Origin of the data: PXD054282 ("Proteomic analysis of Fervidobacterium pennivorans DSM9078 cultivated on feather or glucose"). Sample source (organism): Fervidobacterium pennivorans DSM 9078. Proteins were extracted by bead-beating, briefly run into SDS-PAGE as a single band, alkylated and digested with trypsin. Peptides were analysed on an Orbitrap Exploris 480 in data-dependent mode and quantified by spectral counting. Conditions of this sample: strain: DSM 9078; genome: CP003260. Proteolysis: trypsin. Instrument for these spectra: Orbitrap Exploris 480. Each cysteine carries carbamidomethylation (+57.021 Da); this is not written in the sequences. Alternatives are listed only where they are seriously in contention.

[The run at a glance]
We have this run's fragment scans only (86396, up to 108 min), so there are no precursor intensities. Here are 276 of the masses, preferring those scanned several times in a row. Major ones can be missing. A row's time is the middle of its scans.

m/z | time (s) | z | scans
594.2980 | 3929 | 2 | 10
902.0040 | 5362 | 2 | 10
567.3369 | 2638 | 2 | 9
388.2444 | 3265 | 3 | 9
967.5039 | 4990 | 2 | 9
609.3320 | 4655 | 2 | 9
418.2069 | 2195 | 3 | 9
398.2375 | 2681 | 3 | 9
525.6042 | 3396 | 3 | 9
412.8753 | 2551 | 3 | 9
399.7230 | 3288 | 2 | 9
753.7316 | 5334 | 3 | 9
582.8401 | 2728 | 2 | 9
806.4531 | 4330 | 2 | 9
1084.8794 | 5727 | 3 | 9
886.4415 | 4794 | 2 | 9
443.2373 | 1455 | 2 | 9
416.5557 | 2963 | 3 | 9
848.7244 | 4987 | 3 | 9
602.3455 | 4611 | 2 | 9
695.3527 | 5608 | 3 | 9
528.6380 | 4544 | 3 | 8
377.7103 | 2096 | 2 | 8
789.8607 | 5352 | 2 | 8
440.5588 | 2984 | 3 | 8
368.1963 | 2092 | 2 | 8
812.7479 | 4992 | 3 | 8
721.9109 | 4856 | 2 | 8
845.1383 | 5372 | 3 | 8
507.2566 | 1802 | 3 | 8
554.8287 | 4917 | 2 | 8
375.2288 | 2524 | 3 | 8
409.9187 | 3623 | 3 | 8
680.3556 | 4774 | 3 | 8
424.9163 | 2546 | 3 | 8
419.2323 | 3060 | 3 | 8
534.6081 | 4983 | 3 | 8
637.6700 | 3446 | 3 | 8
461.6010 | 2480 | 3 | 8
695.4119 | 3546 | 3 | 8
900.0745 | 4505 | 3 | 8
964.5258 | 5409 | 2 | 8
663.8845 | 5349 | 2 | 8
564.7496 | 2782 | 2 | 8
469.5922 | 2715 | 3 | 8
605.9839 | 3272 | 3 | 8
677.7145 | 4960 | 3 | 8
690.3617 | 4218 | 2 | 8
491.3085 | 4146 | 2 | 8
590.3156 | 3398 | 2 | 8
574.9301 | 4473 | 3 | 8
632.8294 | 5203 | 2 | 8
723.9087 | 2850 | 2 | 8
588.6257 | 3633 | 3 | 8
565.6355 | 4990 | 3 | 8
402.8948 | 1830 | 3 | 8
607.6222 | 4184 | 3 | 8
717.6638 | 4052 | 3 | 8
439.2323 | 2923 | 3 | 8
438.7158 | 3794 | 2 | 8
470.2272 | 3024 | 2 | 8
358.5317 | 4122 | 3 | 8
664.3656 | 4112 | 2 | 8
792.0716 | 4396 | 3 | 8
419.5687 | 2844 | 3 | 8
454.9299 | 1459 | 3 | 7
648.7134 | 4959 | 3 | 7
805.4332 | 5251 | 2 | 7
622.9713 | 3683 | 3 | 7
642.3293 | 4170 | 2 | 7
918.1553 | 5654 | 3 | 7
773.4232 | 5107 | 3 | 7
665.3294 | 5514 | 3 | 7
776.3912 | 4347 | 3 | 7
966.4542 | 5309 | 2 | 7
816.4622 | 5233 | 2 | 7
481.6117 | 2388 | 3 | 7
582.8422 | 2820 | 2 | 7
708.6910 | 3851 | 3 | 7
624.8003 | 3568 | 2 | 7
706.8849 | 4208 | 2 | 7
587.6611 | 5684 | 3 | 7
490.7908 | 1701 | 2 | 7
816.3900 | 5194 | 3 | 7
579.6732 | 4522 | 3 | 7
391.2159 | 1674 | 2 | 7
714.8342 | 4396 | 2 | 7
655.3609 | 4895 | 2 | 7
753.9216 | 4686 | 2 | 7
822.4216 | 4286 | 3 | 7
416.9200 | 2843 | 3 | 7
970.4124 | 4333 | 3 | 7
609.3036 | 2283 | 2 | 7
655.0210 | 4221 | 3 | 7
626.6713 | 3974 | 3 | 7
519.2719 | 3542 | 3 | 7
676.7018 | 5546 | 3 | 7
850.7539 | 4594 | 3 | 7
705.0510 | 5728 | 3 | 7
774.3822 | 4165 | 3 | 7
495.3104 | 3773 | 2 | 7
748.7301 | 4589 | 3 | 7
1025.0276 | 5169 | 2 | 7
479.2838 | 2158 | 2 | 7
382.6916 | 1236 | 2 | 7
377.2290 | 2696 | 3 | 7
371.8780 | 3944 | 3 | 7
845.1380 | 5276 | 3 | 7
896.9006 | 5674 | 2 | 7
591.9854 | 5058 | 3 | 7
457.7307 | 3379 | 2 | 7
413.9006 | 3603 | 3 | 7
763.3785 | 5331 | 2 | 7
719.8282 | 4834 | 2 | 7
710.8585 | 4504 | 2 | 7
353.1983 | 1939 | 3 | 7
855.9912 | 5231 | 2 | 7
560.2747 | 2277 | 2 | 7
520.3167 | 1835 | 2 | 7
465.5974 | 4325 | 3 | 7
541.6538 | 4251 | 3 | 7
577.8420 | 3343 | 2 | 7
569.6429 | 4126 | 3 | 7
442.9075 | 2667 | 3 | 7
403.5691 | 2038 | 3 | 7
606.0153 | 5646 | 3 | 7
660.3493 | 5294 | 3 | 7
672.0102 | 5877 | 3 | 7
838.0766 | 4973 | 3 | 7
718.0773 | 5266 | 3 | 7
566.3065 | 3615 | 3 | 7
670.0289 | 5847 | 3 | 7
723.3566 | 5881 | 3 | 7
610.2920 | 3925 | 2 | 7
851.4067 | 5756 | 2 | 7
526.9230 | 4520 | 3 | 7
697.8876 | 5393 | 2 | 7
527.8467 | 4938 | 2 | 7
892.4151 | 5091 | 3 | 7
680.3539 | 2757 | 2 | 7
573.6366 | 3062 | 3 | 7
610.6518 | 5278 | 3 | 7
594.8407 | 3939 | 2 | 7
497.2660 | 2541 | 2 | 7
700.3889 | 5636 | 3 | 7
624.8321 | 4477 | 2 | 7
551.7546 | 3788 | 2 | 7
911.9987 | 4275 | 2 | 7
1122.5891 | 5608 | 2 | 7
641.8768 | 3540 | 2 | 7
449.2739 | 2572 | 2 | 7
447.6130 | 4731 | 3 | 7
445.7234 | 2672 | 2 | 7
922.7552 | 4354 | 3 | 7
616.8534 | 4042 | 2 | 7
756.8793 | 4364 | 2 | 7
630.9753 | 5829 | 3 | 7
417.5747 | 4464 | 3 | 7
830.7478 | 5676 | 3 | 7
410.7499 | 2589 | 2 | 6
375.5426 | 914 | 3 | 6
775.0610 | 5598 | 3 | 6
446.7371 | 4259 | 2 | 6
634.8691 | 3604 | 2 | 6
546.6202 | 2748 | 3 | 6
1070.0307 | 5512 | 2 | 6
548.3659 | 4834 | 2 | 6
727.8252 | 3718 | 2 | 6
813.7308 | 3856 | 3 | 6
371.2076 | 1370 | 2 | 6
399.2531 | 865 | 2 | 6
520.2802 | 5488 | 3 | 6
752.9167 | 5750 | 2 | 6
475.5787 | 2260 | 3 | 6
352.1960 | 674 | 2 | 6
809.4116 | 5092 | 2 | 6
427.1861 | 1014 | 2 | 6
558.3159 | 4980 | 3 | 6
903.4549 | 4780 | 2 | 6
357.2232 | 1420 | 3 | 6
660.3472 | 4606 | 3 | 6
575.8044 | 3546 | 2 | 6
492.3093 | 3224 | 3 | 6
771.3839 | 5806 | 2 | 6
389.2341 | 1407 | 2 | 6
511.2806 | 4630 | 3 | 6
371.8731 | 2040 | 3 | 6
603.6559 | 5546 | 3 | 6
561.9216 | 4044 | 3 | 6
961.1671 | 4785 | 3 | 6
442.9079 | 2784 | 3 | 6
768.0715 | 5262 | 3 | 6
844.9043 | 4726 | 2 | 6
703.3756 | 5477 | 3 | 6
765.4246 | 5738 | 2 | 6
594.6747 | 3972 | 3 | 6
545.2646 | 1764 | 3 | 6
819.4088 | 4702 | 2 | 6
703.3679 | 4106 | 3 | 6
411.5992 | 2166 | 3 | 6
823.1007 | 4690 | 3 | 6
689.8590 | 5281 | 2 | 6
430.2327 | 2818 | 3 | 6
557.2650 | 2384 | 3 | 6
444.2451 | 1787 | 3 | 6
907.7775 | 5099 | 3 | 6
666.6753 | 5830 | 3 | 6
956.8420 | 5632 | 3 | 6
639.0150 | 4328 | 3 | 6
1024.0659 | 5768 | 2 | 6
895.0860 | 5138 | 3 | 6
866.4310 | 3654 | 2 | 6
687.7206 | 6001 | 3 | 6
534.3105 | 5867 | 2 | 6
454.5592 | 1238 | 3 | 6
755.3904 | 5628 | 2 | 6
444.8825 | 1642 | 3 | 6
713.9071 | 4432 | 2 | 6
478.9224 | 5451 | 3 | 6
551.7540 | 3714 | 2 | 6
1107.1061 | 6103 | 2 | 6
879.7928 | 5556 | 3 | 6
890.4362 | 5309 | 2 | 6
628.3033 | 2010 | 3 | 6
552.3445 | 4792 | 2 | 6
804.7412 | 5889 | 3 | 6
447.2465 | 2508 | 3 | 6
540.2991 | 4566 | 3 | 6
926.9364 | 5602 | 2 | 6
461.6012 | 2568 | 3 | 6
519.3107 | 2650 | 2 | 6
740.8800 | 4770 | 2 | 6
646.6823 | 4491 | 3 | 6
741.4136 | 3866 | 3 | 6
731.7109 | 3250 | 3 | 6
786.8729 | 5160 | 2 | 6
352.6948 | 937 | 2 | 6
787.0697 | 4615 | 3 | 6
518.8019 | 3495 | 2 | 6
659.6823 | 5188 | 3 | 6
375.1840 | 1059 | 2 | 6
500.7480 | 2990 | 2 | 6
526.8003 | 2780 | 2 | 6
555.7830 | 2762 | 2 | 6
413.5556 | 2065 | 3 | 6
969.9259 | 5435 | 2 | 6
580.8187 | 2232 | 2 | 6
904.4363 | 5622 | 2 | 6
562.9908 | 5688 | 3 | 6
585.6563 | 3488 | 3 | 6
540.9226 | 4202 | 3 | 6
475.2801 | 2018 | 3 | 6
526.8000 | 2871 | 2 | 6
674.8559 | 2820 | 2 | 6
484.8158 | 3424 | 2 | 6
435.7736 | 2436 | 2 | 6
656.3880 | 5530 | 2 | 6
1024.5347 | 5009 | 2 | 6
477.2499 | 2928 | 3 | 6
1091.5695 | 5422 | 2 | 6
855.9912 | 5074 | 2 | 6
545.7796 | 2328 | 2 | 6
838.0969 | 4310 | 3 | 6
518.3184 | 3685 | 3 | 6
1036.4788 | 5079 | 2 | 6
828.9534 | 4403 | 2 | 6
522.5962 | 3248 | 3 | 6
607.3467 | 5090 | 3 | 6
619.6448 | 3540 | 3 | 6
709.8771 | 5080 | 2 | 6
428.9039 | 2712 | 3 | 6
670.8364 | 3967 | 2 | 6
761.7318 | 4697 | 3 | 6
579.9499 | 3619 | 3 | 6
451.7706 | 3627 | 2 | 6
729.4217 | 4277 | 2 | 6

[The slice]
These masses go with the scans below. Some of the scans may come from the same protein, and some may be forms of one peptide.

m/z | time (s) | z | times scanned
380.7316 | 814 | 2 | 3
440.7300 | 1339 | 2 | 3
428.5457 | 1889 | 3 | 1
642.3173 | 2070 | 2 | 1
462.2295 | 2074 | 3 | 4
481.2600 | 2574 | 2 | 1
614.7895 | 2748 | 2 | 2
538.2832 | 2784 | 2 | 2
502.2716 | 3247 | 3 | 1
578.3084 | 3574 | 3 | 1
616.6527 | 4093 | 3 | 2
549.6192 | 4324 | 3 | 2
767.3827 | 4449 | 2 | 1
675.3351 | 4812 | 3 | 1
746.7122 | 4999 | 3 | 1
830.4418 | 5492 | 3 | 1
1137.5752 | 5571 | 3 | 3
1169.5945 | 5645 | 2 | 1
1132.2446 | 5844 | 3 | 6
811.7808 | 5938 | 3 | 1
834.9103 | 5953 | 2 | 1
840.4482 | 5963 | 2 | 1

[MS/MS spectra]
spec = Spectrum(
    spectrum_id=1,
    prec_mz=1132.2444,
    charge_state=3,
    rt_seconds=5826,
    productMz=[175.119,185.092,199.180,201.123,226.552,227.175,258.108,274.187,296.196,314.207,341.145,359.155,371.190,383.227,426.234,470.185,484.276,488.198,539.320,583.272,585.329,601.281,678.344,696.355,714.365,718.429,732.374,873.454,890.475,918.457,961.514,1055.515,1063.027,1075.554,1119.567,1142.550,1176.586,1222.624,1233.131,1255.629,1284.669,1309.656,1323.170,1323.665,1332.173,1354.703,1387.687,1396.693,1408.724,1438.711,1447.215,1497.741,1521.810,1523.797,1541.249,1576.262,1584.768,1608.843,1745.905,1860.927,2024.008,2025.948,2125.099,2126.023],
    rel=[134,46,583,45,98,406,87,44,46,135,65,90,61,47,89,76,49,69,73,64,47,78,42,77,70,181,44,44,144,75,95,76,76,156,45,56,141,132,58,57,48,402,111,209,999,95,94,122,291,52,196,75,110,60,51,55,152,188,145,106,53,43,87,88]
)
Suggested sequence: LLSSTTEPTINITYDHSIVSFNAGDVTMIVR [99%]
Protein: Beta sliding clamp (Ferpe_1608, H9UDS4)
Peak labels: 175.119: y1; 199.180: a2; 201.123: int(LS); 227.175: b2; 274.187: y2; 296.196: b3-H2O; 314.207: b3; 383.227: b4-H2O; 426.234: int(PTIN); 484.276: b5-H2O; 539.320: int(PTINI); 585.329: b6-H2O; 696.355: y13-NH3^2; 714.365: b7-H2O; 718.429: y6; 732.374: b7; 873.454: y16^2; 890.475: y8; 961.514: y9; 1063.027: y19^2; 1075.554: y10; 1119.567: y20^2; 1176.586: y21^2; 1222.624: y11; 1233.131: y22^2; 1309.656: y12; 1323.170: y24-H2O^2; 1323.665: y24-NH3^2; 1332.173: y24^2; 1354.703: b13-NH3; 1387.687: y25-H2O^2; 1396.693: y25^2; 1408.724: y13; 1438.711: y26-NH3^2; 1447.215: y26^2; 1497.741: y27^2; 1521.810: y14; 1541.249: y28^2; 1576.262: y29-NH3^2; 1584.768: y29^2; 1608.843: y15; 1745.905: y16; 1860.927: y17; 2024.008: y18

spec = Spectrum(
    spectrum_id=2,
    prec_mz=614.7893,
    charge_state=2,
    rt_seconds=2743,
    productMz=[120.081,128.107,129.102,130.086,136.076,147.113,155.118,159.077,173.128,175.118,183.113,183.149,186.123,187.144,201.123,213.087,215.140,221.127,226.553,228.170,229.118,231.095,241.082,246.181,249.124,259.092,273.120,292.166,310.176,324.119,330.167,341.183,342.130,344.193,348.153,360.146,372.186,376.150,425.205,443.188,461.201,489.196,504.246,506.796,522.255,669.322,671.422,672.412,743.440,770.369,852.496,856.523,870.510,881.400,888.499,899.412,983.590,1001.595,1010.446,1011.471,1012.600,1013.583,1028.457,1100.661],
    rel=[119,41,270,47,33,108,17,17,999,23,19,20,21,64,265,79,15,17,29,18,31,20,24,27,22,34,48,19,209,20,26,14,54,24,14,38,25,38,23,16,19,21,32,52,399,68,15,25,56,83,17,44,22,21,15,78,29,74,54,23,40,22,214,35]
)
Suggested sequence: TVEETFPDYK [99%]
Protein: Beta sliding clamp (Ferpe_1608, H9UDS4)
Peak labels: 120.081: immonium F; 129.102: y1-H2O; 130.086: y1-NH3; 136.076: immonium Y; 147.113: y1; 173.128: a2; 183.113: b2-H2O; 201.123: b2; 213.087: int(PD); 221.127: int(TF-CO); 229.118: int(VE); 231.095: int(ET); 241.082: int(EE-H2O); 249.124: int(TF); 259.092: int(EE); 292.166: y2-H2O; 310.176: y2; 330.167: b3; 376.150: int(PDY); 425.205: y3; 461.201: int(TFPD); 504.246: y4-H2O; 522.255: y4; 669.322: y5; 770.369: y6; 881.400: y7-H2O; 899.412: y7; 1010.446: y8-H2O; 1028.457: y8

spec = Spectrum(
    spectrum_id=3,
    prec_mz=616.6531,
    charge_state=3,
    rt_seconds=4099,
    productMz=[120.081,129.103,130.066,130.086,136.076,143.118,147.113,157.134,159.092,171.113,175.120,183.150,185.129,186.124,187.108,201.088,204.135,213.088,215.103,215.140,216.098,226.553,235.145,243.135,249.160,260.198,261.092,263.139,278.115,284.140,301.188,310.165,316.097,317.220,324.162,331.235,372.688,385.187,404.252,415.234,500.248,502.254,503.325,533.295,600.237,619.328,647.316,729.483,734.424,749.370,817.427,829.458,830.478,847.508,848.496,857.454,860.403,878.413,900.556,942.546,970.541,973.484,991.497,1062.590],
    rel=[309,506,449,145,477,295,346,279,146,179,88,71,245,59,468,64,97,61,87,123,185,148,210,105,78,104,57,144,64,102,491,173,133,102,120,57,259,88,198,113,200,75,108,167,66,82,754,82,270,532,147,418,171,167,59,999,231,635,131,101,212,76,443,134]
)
Suggested sequence: DVERFPIIETDESGIK [99%]
Protein: Beta sliding clamp (Ferpe_1608, H9UDS4)
Peak labels: 120.081: immonium F; 129.103: y1-H2O; 130.086: y1-NH3; 143.118: int(GI-CO); 147.113: y1; 171.113: int(GI); 187.108: a2; 215.103: b2; 215.140: int(IE-CO); 243.135: int(IE); 260.198: y2; 317.220: y3; 324.162: b5^2; 372.688: b6^2; 404.252: y4; 500.248: b4; 533.295: y5; 647.316: b5; 749.370: y7; 817.427: y14^2; 829.458: a7; 857.454: b7; 860.403: y8-H2O; 878.413: y8; 942.546: a8; 970.541: b8; 973.484: y9-H2O; 991.497: y9

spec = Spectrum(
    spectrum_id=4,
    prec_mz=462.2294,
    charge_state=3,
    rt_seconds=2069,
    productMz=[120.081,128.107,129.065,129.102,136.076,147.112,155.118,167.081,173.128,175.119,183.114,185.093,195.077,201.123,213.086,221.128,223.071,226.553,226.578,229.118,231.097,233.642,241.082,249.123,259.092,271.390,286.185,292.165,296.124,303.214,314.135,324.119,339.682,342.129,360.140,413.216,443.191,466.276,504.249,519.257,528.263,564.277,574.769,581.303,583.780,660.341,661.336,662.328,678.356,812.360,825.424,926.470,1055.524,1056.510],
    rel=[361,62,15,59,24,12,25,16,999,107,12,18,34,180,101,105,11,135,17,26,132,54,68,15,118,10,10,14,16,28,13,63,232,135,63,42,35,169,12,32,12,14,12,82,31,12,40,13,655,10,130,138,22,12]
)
Against scan 2, the neutral mass is about 156.10 Da heavier. Recurring here: that scan's b2. Shifted by that mass: scan 2's y1 to 303.214 (y2 here), y2 to 466.276 (y3 here), y3 to 581.303 (y4 here), y4 to 678.356 (y5 here), y5 to 825.424 (y6 here).
Suggested sequence: TVEETFPDYKR [99%]
Protein: Beta sliding clamp (Ferpe_1608, H9UDS4)
Peak labels: 120.081: immonium F; 136.076: immonium Y; 173.128: a2; 175.119: y1; 183.114: b2-H2O; 185.093: int(PD-CO); 201.123: b2; 213.086: int(PD); 221.128: int(TF-CO); 229.118: int(VE); 231.097: int(ET); 233.642: y3^2; 241.082: int(EE-H2O); 249.123: int(TF); 259.092: int(EE); 286.185: y2-NH3; 292.165: int(YK); 303.214: y2; 339.682: y5^2; 342.129: int(EET-H2O); 360.140: int(EET); 413.216: y6^2; 466.276: y3; 519.257: y8-H2O^2; 528.263: y8^2; 564.277: y4-NH3; 581.303: y4; 583.780: y9-H2O^2; 660.341: y5-H2O; 678.356: y5; 825.424: y6; 926.470: y7; 1055.524: y8

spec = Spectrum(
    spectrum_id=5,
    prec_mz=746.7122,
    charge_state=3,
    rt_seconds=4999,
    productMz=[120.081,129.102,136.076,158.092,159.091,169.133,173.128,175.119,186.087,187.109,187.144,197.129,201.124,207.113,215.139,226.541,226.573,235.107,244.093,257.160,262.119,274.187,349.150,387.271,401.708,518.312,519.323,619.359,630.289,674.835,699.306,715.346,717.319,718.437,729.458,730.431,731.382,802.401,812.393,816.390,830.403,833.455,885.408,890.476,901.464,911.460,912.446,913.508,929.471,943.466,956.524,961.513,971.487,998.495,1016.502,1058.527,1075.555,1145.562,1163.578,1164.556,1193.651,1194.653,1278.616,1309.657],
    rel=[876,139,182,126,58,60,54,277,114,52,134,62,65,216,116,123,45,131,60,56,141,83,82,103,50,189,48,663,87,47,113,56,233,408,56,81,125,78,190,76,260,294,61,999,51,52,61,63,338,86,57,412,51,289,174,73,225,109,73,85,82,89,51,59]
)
Compared with scan 1, this peptide measures about 1156.60 Da lighter. Recurring here: that scan's y1, y2, y8, y9, y10 and y12.
Suggested sequence: ITYDHSIVSFNAGDVTMIVR [99%]
Protein: Beta sliding clamp (Ferpe_1608, H9UDS4)
Peak labels: 120.081: immonium F; 136.076: immonium Y; 158.092: y1-NH3; 173.128: int(SI-CO); 175.119: y1; 186.087: int(NA); 187.109: int(VS); 187.144: a2; 197.129: b2-H2O; 201.124: int(SI); 207.113: int(SF-CO); 215.139: b2; 235.107: int(SF); 244.093: int(AGD); 257.160: y2-NH3; 262.119: int(FN); 274.187: y2; 349.150: int(SFN); 387.271: y3; 518.312: y4; 619.359: y5; 630.289: b5; 674.835: b12^2; 699.306: b6-H2O; 717.319: b6; 812.393: b7-H2O; 830.403: b7; 833.455: y7; 890.476: y8; 911.460: b8-H2O; 929.471: b8; 961.513: y9; 998.495: b9-H2O; 1016.502: b9; 1058.527: y10-NH3; 1075.555: y10; 1145.562: b10-H2O; 1163.578: b10; 1309.657: y12

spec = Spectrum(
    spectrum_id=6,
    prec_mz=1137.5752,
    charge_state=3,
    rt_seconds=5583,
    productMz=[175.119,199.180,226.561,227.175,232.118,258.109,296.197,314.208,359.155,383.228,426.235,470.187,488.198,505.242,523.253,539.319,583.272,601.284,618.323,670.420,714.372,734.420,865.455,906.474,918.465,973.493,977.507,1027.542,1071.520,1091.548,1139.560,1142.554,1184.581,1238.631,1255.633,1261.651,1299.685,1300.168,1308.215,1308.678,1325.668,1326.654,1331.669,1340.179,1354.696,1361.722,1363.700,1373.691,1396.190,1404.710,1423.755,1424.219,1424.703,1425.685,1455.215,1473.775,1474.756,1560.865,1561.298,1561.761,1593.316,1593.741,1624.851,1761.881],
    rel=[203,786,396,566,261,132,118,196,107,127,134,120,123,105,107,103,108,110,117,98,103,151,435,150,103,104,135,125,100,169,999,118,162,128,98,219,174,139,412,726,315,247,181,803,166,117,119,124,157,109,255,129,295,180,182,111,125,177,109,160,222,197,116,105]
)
Against scan 1, the neutral mass is about 15.99 Da heavier. The peaks in common include that scan's b2, b3 and y1. Moved by the same mass: that scan's y6 to 734.420, y8 to 906.474, y9 to 977.507, y10 to 1091.548, y11 to 1238.631.
Suggested sequence: LLSSTTEPTINITYDHSIVSFNAGDVTM(ox)IVR [99%]
Protein: Beta sliding clamp (Ferpe_1608, H9UDS4)
Peak labels: 175.119: y1; 199.180: a2; 227.175: b2; 296.197: b3-H2O; 314.208: b3; 383.228: b4-H2O; 426.235: int(PTIN); 539.319: int(PTINI); 618.323: y5-NH3; 670.420: y6-CH4SO; 714.372: b7-H2O; 734.420: y6; 906.474: y8; 977.507: y9; 1091.548: y10; 1184.581: y21^2; 1238.631: y11; 1261.651: y12-CH4SO; 1325.668: y12; 1331.669: y24-NH3^2; 1340.179: y24^2; 1354.696: b13-NH3; 1396.190: y25-NH3^2; 1404.710: y25^2; 1424.703: y13; 1455.215: y26^2; 1624.851: y15; 1761.881: y16

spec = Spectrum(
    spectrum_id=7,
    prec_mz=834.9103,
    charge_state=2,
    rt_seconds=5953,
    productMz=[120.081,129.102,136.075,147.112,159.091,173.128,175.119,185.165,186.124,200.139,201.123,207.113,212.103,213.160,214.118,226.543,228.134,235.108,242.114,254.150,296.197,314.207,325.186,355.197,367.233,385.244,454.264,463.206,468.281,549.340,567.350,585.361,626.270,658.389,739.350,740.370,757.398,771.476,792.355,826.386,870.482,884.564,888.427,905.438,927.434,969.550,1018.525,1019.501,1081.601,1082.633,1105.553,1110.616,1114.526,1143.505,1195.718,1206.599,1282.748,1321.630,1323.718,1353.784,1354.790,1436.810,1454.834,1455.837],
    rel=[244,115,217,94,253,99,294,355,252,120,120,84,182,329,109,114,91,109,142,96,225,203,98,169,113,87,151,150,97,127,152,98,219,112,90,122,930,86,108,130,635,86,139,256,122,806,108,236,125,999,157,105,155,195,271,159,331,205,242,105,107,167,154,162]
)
Suggested sequence: FSIDTSILEEMLDR [99%]
Protein: Beta sliding clamp (Ferpe_1608, H9UDS4)
Peak labels: 120.081: immonium F; 175.119: y1; 207.113: a2; 235.108: b2; 792.355: y6; 905.438: y7; 1018.525: y8; 1105.553: y9; 1206.599: y10; 1321.630: y11

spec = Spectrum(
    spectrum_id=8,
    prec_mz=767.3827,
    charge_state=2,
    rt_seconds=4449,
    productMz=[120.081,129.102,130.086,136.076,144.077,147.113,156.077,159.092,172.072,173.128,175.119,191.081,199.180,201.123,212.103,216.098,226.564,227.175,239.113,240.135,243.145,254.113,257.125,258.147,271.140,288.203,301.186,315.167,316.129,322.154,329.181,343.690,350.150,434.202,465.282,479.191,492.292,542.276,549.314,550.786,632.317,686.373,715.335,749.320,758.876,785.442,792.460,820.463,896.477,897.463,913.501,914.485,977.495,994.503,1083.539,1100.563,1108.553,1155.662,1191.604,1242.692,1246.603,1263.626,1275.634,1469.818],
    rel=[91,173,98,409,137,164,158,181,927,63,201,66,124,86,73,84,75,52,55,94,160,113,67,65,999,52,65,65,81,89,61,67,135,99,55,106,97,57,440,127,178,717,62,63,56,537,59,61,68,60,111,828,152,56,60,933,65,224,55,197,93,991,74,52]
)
Suggested sequence: NGVYWEVHGGFLR [99%]
Protein: Beta sliding clamp (Ferpe_1608, H9UDS4)
Peak labels: 120.081: immonium F; 136.076: immonium Y; 144.077: a2; 159.092: immonium W; 172.072: b2; 175.119: y1; 243.145: a3; 254.113: b3-NH3; 271.140: b3; 288.203: y2; 316.129: int(WE); 322.154: int(YW-CO); 343.690: y6^2; 350.150: int(YW); 434.202: b4; 479.191: int(YWE); 492.292: y4; 542.276: y9-NH3^2; 549.314: y5; 550.786: y9^2; 632.317: y10^2; 686.373: y6; 749.320: b6; 758.876: p-NH3^2; 785.442: y7; 896.477: y8-H2O; 897.463: y8-NH3; 914.485: y8; 1083.539: y9-NH3; 1100.563: y9; 1246.603: y10-NH3; 1263.626: y10

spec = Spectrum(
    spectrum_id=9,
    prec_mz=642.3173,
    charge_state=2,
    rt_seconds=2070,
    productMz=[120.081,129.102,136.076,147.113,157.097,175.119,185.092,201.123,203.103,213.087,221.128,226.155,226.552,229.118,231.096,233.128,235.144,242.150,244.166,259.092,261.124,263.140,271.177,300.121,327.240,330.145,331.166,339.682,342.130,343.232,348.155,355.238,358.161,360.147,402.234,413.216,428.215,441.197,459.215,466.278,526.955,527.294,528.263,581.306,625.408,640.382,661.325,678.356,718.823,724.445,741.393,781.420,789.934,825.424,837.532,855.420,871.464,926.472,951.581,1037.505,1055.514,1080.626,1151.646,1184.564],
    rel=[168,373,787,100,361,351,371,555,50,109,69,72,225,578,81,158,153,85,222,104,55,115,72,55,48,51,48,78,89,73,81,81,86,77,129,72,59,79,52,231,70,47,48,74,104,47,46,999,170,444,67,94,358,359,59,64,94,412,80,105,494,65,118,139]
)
Relative to scan 4, the neutral mass is about 101.05 Da lighter. Shared peaks include scan 4's y4, y5, y5^2, y6, y6^2, y7, y8 and y8^2.
Suggested sequence: VEETFPDYKR [99%]
Protein: Beta sliding clamp (Ferpe_1608, H9UDS4)
Peak labels: 120.081: immonium F; 136.076: immonium Y; 175.119: y1; 185.092: int(PD-CO); 201.123: a2; 203.103: int(ET-CO); 213.087: int(PD); 229.118: b2; 231.096: int(ET); 259.092: int(EE); 331.166: y5-NH3^2; 339.682: y5^2; 358.161: b3; 413.216: y6^2; 441.197: b4-H2O; 466.278: y3; 528.263: y8^2; 581.306: y4; 661.325: y5-NH3; 678.356: y5; 825.424: y6; 926.472: y7; 1037.505: y8-H2O; 1055.514: y8; 1184.564: y9

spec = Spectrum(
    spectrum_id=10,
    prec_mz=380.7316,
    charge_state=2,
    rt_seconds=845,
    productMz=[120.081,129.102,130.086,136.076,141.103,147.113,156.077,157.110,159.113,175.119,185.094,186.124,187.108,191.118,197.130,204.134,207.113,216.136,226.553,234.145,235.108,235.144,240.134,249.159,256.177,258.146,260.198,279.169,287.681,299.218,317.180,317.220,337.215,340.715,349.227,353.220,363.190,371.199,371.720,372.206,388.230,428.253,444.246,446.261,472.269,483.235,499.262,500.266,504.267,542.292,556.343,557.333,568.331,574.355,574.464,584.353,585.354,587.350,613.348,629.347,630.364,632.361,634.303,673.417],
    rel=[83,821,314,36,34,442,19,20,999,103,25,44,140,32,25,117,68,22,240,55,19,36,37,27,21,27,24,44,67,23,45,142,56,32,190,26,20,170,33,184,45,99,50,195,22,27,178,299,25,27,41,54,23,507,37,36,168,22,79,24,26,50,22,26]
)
Suggested sequence: SVKELGK [99%]
Protein: Beta sliding clamp (Ferpe_1608, H9UDS4)
Peak labels: 129.102: y1-H2O; 130.086: y1-NH3; 147.113: y1; 159.113: a2; 186.124: y2-H2O; 187.108: b2; 204.134: y2; 240.134: int(KE-H2O); 258.146: int(KE); 279.169: b5^2; 287.681: y5^2; 317.220: y3; 337.215: y6^2; 371.720: p-H2O^2; 428.253: y4-H2O; 444.246: b4; 446.261: y4; 556.343: y5-H2O; 557.333: b5; 574.355: y5; 673.417: y6

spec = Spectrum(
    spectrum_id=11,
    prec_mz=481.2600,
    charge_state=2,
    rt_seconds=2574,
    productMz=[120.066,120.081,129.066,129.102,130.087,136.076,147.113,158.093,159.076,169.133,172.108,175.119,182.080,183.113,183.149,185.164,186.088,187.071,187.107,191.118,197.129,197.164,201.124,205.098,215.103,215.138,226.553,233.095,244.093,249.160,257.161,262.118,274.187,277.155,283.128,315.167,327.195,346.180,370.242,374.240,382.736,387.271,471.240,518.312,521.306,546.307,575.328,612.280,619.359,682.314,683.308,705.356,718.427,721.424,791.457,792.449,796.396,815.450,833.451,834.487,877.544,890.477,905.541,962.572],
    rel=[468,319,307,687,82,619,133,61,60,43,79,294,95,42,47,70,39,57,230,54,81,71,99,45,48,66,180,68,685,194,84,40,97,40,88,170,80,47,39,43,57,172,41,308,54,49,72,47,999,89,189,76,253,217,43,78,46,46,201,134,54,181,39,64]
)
Compared with scan 5, the neutral mass is about 1276.61 Da lighter. Recurring here: scan 5's y1, y2, y3, y4, y5, y7 and y8.
Suggested sequence: AGDVTMIVR [99%]
Protein: Beta sliding clamp (Ferpe_1608, H9UDS4)
Peak labels: 129.066: b2; 158.093: y1-NH3; 175.119: y1; 244.093: b3; 257.161: y2-NH3; 274.187: y2; 346.180: int(TMI); 370.242: y3-NH3; 387.271: y3; 518.312: y4; 619.359: y5; 718.427: y6; 815.450: y7-H2O; 833.451: y7; 890.477: y8

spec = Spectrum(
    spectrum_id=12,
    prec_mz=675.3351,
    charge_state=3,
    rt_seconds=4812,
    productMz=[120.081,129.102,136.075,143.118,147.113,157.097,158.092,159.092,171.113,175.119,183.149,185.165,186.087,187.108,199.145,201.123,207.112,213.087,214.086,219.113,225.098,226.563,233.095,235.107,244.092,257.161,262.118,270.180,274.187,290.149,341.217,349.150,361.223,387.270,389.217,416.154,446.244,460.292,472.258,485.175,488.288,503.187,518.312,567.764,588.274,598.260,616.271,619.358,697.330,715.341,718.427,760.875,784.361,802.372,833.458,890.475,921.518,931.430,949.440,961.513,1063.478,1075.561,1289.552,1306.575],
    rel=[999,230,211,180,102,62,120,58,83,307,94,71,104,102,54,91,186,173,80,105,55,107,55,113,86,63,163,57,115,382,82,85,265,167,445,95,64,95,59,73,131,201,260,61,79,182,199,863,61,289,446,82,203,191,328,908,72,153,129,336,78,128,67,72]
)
Relative to scan 5, this peptide measures about 214.13 Da lighter. The peaks in common include scan 5's y2, y3, y4, y5, y7, y8, y9 and y10. Moved by the same mass: that scan's b5 to 416.154 (b3 here), b6 to 503.187 (b4 here), b7 to 616.271 (b5 here), b8 to 715.341 (b6 here), b9 to 802.372 (b7 here).
Suggested sequence: YDHSIVSFNAGDVTMIVR [99%]
Protein: Beta sliding clamp (Ferpe_1608, H9UDS4)
Peak labels: 120.081: immonium F; 136.075: immonium Y; 158.092: y1-NH3; 175.119: y1; 186.087: int(NA); 187.108: int(VS); 201.123: int(SI); 207.112: int(SF-CO); 225.098: int(HS); 233.095: int(TM); 235.107: int(SF); 244.092: int(AGD); 257.161: y2-NH3; 262.118: int(FN); 274.187: y2; 349.150: int(SFN); 387.270: y3; 416.154: b3; 472.258: y9-H2O^2; 485.175: b4-H2O; 503.187: b4; 518.312: y4; 567.764: b10^2; 588.274: a5; 598.260: b5-H2O; 616.271: b5; 619.358: y5; 697.330: b6-H2O; 715.341: b6; 718.427: y6; 784.361: b7-H2O; 802.372: b7; 833.458: y7; 890.475: y8; 931.430: b8-H2O; 949.440: b8; 961.513: y9; 1063.478: b9; 1075.561: y10; 1289.552: b12-NH3; 1306.575: b12

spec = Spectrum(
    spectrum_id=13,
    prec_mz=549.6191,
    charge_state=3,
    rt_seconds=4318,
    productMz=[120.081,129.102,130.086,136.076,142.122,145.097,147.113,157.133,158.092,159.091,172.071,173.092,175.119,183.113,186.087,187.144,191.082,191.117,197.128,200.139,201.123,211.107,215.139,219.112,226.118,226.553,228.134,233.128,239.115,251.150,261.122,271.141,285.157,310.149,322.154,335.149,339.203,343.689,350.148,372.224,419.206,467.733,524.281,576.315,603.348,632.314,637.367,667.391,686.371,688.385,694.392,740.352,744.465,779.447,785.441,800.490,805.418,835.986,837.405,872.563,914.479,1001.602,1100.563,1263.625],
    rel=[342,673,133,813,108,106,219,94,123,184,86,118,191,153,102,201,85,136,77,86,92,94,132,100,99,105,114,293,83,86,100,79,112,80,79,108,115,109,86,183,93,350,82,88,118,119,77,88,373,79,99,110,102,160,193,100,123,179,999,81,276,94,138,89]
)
Compared with scan 8, the neutral mass is about 113.08 Da heavier. Shared peaks include that scan's y1, y6, y6^2, y7, y8, y9, y10 and y10^2. Shifted by that mass: scan 8's b2 to 285.157 (b3 here).
Suggested sequence: LNGVYWEVHGGFLR [99%]
Protein: Beta sliding clamp (Ferpe_1608, H9UDS4)
Peak labels: 120.081: immonium F; 136.076: immonium Y; 158.092: y1-NH3; 159.091: immonium W; 175.119: y1; 200.139: a2; 211.107: b2-NH3; 228.134: b2; 271.141: int(NGV); 285.157: b3; 343.689: y6^2; 632.314: y10^2; 686.371: y6; 785.441: y7; 914.479: y8; 1100.563: y9; 1263.625: y10

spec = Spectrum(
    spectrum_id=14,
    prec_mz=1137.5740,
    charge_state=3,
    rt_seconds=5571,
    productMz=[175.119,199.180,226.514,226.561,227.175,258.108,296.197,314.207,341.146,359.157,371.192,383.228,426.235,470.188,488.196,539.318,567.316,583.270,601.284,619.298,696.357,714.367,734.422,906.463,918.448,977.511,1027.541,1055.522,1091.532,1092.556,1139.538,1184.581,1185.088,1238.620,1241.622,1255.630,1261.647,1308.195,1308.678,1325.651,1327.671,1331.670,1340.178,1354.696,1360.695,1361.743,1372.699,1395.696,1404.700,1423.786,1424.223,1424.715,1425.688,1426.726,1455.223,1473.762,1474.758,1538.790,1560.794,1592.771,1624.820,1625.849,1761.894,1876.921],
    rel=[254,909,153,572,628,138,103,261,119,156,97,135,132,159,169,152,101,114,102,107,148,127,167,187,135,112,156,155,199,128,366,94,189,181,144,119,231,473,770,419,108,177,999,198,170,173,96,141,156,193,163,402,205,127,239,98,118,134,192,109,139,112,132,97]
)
The same precursor as scan 6 and at about the same time. The peaks in common include scan 6's y12, y13, y15, y16, y21^2, y24^2, y25^2 and y26^2.
Suggested sequence: LLSSTTEPTINITYDHSIVSFNAGDVTM(ox)IVR [99%]
Protein: Beta sliding clamp (Ferpe_1608, H9UDS4)
Peak labels: 175.119: y1; 199.180: a2; 227.175: b2; 296.197: b3-H2O; 314.207: b3; 383.228: b4-H2O; 426.235: int(PTIN); 539.318: int(PTINI); 714.367: b7-H2O; 734.422: y6; 906.463: y8; 977.511: y9; 1184.581: y21^2; 1185.088: y21^2 isotope; 1238.620: y11; 1261.647: y12-CH4SO; 1325.651: y12; 1331.670: y24-NH3^2; 1340.178: y24^2; 1354.696: b13-NH3; 1372.699: y25-CH4SO^2; 1395.696: y25-H2O^2; 1404.700: y25^2; 1424.715: y13; 1455.223: y26^2; 1592.771: y29^2; 1624.820: y15; 1761.894: y16; 1876.921: y17

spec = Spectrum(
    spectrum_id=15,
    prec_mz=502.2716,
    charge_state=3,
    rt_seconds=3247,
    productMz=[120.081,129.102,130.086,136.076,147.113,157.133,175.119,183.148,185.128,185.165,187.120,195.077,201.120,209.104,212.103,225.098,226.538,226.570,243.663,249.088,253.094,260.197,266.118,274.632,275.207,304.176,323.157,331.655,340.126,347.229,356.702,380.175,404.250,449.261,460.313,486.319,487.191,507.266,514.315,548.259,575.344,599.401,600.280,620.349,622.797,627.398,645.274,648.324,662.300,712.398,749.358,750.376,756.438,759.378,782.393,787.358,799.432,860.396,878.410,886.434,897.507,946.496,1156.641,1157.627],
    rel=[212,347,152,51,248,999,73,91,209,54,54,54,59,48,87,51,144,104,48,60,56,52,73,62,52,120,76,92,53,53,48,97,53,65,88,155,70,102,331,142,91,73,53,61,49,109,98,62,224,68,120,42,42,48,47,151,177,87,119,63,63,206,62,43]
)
Compared with scan 3, this peptide measures about 343.14 Da lighter. Recurring here: scan 3's y1, y2, y4 and y8. Moved by the same mass, divided by the ion's charge: that scan's b5 to 304.176 (b2 here), b6^2 to 201.120 (b3^2 here), b7 to 514.315 (b4 here), b8 to 627.398 (b5 here).
Suggested sequence: RFPIIETDESGIK [99%]
Protein: Beta sliding clamp (Ferpe_1608, H9UDS4)
Peak labels: 120.081: immonium F; 129.102: y1-H2O; 130.086: y1-NH3; 147.113: y1; 201.120: b3^2; 260.197: y2; 304.176: b2; 404.250: y4; 486.319: a4; 514.315: b4; 599.401: a5; 627.398: b5; 648.324: y6; 756.438: b6; 860.396: y8-H2O; 878.410: y8

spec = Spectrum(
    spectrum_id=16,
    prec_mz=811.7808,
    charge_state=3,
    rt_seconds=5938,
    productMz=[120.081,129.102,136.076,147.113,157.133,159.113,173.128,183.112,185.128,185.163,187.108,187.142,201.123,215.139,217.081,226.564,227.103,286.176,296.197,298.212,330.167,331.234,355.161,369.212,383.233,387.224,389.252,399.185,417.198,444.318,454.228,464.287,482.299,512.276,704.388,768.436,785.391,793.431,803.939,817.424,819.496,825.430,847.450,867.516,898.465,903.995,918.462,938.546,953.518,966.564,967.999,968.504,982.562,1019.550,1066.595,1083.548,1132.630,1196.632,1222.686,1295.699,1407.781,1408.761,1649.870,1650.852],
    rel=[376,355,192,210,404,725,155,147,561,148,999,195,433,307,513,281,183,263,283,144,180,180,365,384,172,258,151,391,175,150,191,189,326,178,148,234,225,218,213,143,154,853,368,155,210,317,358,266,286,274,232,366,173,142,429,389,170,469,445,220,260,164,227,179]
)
Suggested sequence: LALAEQKLDIENEFDFIIALK [90%]
Protein: Beta sliding clamp (Ferpe_1608, H9UDS4)
Peak labels: 120.081: immonium F; 129.102: y1-H2O; 147.113: y1; 157.133: a2; 185.128: b2; 298.212: b3; 331.234: y3; 369.212: b7-NH3^2; 444.318: y4; 819.496: y7; 966.564: y8; 982.562: b9

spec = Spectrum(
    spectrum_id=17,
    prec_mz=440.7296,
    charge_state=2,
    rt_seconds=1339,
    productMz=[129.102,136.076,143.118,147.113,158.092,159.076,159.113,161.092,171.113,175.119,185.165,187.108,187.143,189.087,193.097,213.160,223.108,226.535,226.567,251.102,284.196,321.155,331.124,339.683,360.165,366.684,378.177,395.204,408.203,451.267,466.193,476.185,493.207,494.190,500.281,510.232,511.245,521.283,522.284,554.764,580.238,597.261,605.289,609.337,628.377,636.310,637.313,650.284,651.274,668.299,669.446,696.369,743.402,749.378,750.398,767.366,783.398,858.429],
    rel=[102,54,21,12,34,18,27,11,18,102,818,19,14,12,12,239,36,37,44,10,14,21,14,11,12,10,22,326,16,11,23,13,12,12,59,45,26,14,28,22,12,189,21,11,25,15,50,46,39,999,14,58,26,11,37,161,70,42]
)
Suggested sequence: LVASDGYR [99%]
Protein: Beta sliding clamp (Ferpe_1608, H9UDS4)
Peak labels: 136.076: immonium Y; 143.118: int(VA-CO); 158.092: y1-NH3; 159.076: int(AS); 171.113: int(VA); 175.119: y1; 185.165: a2; 213.160: b2; 284.196: b3; 321.155: y2-NH3; 331.124: int(ASDG); 378.177: y3-NH3; 395.204: y3; 493.207: y4-NH3; 510.232: y4; 580.238: y5-NH3; 597.261: y5; 650.284: y6-H2O; 651.274: y6-NH3; 668.299: y6; 767.366: y7

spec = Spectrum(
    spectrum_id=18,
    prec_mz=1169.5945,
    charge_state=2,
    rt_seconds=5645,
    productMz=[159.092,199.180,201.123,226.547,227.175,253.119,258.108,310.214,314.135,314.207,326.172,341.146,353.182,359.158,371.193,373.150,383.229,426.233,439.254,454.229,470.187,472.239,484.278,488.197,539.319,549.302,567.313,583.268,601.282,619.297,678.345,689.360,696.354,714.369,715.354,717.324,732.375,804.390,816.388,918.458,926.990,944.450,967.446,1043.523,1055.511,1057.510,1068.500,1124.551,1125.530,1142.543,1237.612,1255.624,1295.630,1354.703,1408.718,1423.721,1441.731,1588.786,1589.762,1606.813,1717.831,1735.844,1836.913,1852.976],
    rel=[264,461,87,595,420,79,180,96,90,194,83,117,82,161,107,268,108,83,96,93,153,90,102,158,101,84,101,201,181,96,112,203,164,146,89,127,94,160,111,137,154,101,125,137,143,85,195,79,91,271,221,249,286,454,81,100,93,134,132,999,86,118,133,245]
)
Relative to scan 1, the neutral mass is about 1056.54 Da lighter. Shared peaks include that scan's b2, b3 and b7. Moved by the same mass: scan 1's y12 to 253.119 (y2 here), y16 to 689.360 (y6 here), y17 to 804.390 (y7 here).
Suggested sequence: LLSSTTEPTINITYDHSIVSF [99%]
Protein: Beta sliding clamp (Ferpe_1608, H9UDS4)
Peak labels: 199.180: a2; 201.123: int(LS); 227.175: b2; 253.119: y2; 314.207: b3; 383.229: b4-H2O; 426.233: int(PTIN); 484.278: b5-H2O; 539.319: int(PTINI); 689.360: y6; 696.354: y12-NH3^2; 714.369: b7-H2O; 732.375: b7; 804.390: y7; 967.446: y8; 1043.523: b19^2; 1068.500: y9; 1295.630: y11; 1354.703: b13-NH3; 1408.718: y12; 1588.786: y14-H2O; 1589.762: y14-NH3; 1606.813: y14; 1717.831: y15-H2O; 1735.844: y15; 1836.913: y16

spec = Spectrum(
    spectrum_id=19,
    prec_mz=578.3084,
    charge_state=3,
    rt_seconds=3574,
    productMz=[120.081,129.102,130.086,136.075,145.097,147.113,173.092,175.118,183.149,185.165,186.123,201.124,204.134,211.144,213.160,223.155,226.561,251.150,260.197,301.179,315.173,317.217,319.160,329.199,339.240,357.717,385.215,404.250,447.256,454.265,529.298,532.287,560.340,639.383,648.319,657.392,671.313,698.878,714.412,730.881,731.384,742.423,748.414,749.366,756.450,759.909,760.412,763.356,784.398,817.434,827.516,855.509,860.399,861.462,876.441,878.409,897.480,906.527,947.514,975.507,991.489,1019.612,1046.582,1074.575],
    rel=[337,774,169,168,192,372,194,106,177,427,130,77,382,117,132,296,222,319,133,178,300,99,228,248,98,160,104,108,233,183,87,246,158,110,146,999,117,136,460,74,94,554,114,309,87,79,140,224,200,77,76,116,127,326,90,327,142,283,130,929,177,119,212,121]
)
Relative to scan 3, the neutral mass is about 115.03 Da lighter. The peaks in common include scan 3's y1, y2, y3, y4, y7, y8 and y9. Shifted by that mass, divided by the ion's charge: scan 3's b4 to 385.215 (b3 here), b5 to 532.287 (b4 here), b6^2 to 315.173 (b5^2 here), b7 to 742.423 (b6 here), b8 to 855.509 (b7 here).
Suggested sequence: VERFPIIETDESGIK [99%]
Protein: Beta sliding clamp (Ferpe_1608, H9UDS4)
Peak labels: 120.081: immonium F; 129.102: y1-H2O; 130.086: y1-NH3; 147.113: y1; 201.124: a2; 260.197: y2; 315.173: b5^2; 317.217: y3; 385.215: b3; 404.250: y4; 532.287: b4; 648.319: y6; 742.423: b6; 749.366: y7; 827.516: a7; 855.509: b7; 860.399: y8-H2O; 878.409: y8; 991.489: y9

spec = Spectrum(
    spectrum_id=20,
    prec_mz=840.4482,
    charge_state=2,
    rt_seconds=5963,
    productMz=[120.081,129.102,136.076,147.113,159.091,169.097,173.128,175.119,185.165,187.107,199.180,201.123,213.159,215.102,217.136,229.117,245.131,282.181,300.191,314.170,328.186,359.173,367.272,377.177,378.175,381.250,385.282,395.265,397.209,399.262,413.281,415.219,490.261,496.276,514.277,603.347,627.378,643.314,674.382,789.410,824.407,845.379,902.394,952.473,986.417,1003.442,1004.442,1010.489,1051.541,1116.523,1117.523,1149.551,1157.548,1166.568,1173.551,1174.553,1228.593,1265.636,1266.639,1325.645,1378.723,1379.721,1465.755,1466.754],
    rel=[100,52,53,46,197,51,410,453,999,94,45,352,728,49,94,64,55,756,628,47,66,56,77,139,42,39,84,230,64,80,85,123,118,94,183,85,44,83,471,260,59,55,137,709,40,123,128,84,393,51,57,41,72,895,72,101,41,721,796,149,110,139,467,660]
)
Suggested sequence: LDIENEFDFIIALK [60%]
Protein: Beta sliding clamp (Ferpe_1608, H9UDS4), if the peptide is right
Peak labels: 120.081: immonium F; 129.102: y1-H2O; 147.113: y1; 201.123: a2; 229.117: b2

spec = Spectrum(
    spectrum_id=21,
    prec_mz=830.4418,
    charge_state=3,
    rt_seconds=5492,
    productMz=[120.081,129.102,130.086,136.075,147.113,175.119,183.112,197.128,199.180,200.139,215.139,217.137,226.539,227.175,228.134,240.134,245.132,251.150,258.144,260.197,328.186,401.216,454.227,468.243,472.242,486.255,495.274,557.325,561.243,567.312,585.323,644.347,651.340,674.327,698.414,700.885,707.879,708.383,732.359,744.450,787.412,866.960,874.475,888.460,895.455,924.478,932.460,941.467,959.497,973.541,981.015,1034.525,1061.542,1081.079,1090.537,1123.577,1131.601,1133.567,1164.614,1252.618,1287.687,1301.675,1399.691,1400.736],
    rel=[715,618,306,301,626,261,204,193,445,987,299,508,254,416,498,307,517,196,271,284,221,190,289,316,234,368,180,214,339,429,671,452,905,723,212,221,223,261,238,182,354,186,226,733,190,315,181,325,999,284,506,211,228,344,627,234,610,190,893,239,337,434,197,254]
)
Suggested sequence: NLTTVLDVERFPIIETDESGIK [90%]
Protein: Beta sliding clamp (Ferpe_1608, H9UDS4)
Peak labels: 120.081: immonium F; 129.102: y1-H2O; 130.086: y1-NH3; 147.113: y1; 200.139: a2; 228.134: b2; 258.144: y5-H2O^2; 260.197: y2; 328.186: int(VLD); 866.960: y15^2; 924.478: y16^2; 981.015: y17^2; 1034.525: b18-H2O^2; 1081.079: y19^2; 1131.601: y20^2

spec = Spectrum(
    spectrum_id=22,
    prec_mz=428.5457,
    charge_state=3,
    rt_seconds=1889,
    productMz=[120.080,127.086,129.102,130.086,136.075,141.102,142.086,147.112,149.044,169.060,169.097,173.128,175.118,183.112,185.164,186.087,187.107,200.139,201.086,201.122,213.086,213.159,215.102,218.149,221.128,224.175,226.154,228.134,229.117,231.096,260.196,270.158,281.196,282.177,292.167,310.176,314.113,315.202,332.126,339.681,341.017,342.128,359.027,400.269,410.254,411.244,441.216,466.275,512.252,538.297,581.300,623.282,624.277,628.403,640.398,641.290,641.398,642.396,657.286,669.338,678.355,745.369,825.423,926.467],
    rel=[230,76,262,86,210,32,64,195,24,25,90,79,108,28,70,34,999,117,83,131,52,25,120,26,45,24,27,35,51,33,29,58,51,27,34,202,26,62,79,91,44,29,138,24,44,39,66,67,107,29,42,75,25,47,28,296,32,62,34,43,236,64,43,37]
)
Same neutral mass as scan 9, at another charge, but 3 min earlier. Shared peaks include scan 9's b2, y1, y3, y4, y5, y5^2, y6 and y7.
Suggested sequence: VEETFPDYKR [95%]
Protein: Beta sliding clamp (Ferpe_1608, H9UDS4)
Peak labels: 120.080: immonium F; 136.075: immonium Y; 175.118: y1; 201.122: a2; 229.117: b2; 339.681: y5^2; 466.275: y3; 581.300: y4; 678.355: y5; 825.423: y6; 926.467: y7

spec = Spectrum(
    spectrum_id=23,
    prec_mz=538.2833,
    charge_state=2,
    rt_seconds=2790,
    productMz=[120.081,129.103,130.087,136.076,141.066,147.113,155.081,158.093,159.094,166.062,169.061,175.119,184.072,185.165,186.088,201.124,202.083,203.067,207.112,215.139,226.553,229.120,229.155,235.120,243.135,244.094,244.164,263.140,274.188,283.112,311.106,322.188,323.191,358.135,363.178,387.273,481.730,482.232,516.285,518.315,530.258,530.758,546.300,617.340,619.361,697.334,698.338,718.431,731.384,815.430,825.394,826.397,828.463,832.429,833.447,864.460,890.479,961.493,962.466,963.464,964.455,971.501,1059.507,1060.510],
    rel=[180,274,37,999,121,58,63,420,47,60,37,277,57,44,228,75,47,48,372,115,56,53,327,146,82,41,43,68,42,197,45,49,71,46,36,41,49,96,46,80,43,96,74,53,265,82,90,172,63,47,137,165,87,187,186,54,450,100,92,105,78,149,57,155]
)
Against scan 11, the neutral mass is about 114.05 Da heavier. The peaks in common include that scan's y1, y2, y3, y4, y5, y6 and y8. Shifted by that mass: that scan's b3 to 358.135 (b4 here).
Suggested sequence: NAGDVTMIVR [99%]
Protein: Beta sliding clamp (Ferpe_1608, H9UDS4)
Peak labels: 158.093: a2; 159.094: a2 isotope; 169.061: b2-NH3; 175.119: y1; 186.088: b2; 244.094: int(AGD); 274.188: y2; 358.135: b4; 387.273: y3; 518.315: y4; 619.361: y5; 718.431: y6; 890.479: y8

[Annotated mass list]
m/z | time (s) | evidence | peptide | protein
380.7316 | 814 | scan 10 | SVKELGK | Beta sliding clamp (H9UDS4)
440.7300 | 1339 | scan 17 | LVASDGYR | Beta sliding clamp (H9UDS4)
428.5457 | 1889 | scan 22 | VEETFPDYKR | Beta sliding clamp (H9UDS4)
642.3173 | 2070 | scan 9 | VEETFPDYKR | Beta sliding clamp (H9UDS4)
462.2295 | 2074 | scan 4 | TVEETFPDYKR | Beta sliding clamp (H9UDS4)
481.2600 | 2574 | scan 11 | AGDVTMIVR | Beta sliding clamp (H9UDS4)
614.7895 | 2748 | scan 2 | TVEETFPDYK | Beta sliding clamp (H9UDS4)
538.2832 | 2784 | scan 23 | NAGDVTMIVR | Beta sliding clamp (H9UDS4)
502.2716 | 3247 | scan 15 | RFPIIETDESGIK | Beta sliding clamp (H9UDS4)
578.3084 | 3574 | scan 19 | VERFPIIETDESGIK | Beta sliding clamp (H9UDS4)
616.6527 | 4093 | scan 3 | DVERFPIIETDESGIK | Beta sliding clamp (H9UDS4)
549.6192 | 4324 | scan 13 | LNGVYWEVHGGFLR | Beta sliding clamp (H9UDS4)
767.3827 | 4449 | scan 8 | NGVYWEVHGGFLR | Beta sliding clamp (H9UDS4)
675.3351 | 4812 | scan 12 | YDHSIVSFNAGDVTMIVR | Beta sliding clamp (H9UDS4)
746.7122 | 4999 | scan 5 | ITYDHSIVSFNAGDVTMIVR | Beta sliding clamp (H9UDS4)
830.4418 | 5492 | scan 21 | NLTTVLDVERFPIIETDESGIK | Beta sliding clamp (H9UDS4)
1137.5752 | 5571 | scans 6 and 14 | LLSSTTEPTINITYDHSIVSFNAGDVTM(ox)IVR | Beta sliding clamp (H9UDS4)
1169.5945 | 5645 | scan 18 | LLSSTTEPTINITYDHSIVSF | Beta sliding clamp (H9UDS4)
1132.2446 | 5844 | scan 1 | LLSSTTEPTINITYDHSIVSFNAGDVTMIVR | Beta sliding clamp (H9UDS4)
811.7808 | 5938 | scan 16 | LALAEQKLDIENEFDFIIALK | Beta sliding clamp (H9UDS4)
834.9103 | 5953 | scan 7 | FSIDTSILEEMLDR | Beta sliding clamp (H9UDS4)
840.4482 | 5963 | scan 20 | LDIENEFDFIIALK (uncertain) | Beta sliding clamp (H9UDS4), if the peptide is right

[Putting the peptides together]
- Scans 1, 2, 3, 4, 5, 6, 7, 8, 9, 10, 11, 12, 13, 14, 15, 16, 17, 18, 19, 21, 22 and 23: 19 peptides of Beta sliding clamp (Ferpe_1608, H9UDS4). These scans cover residues 107-142 and 156-247 of its 367 residues. Scan 20 may belong here too.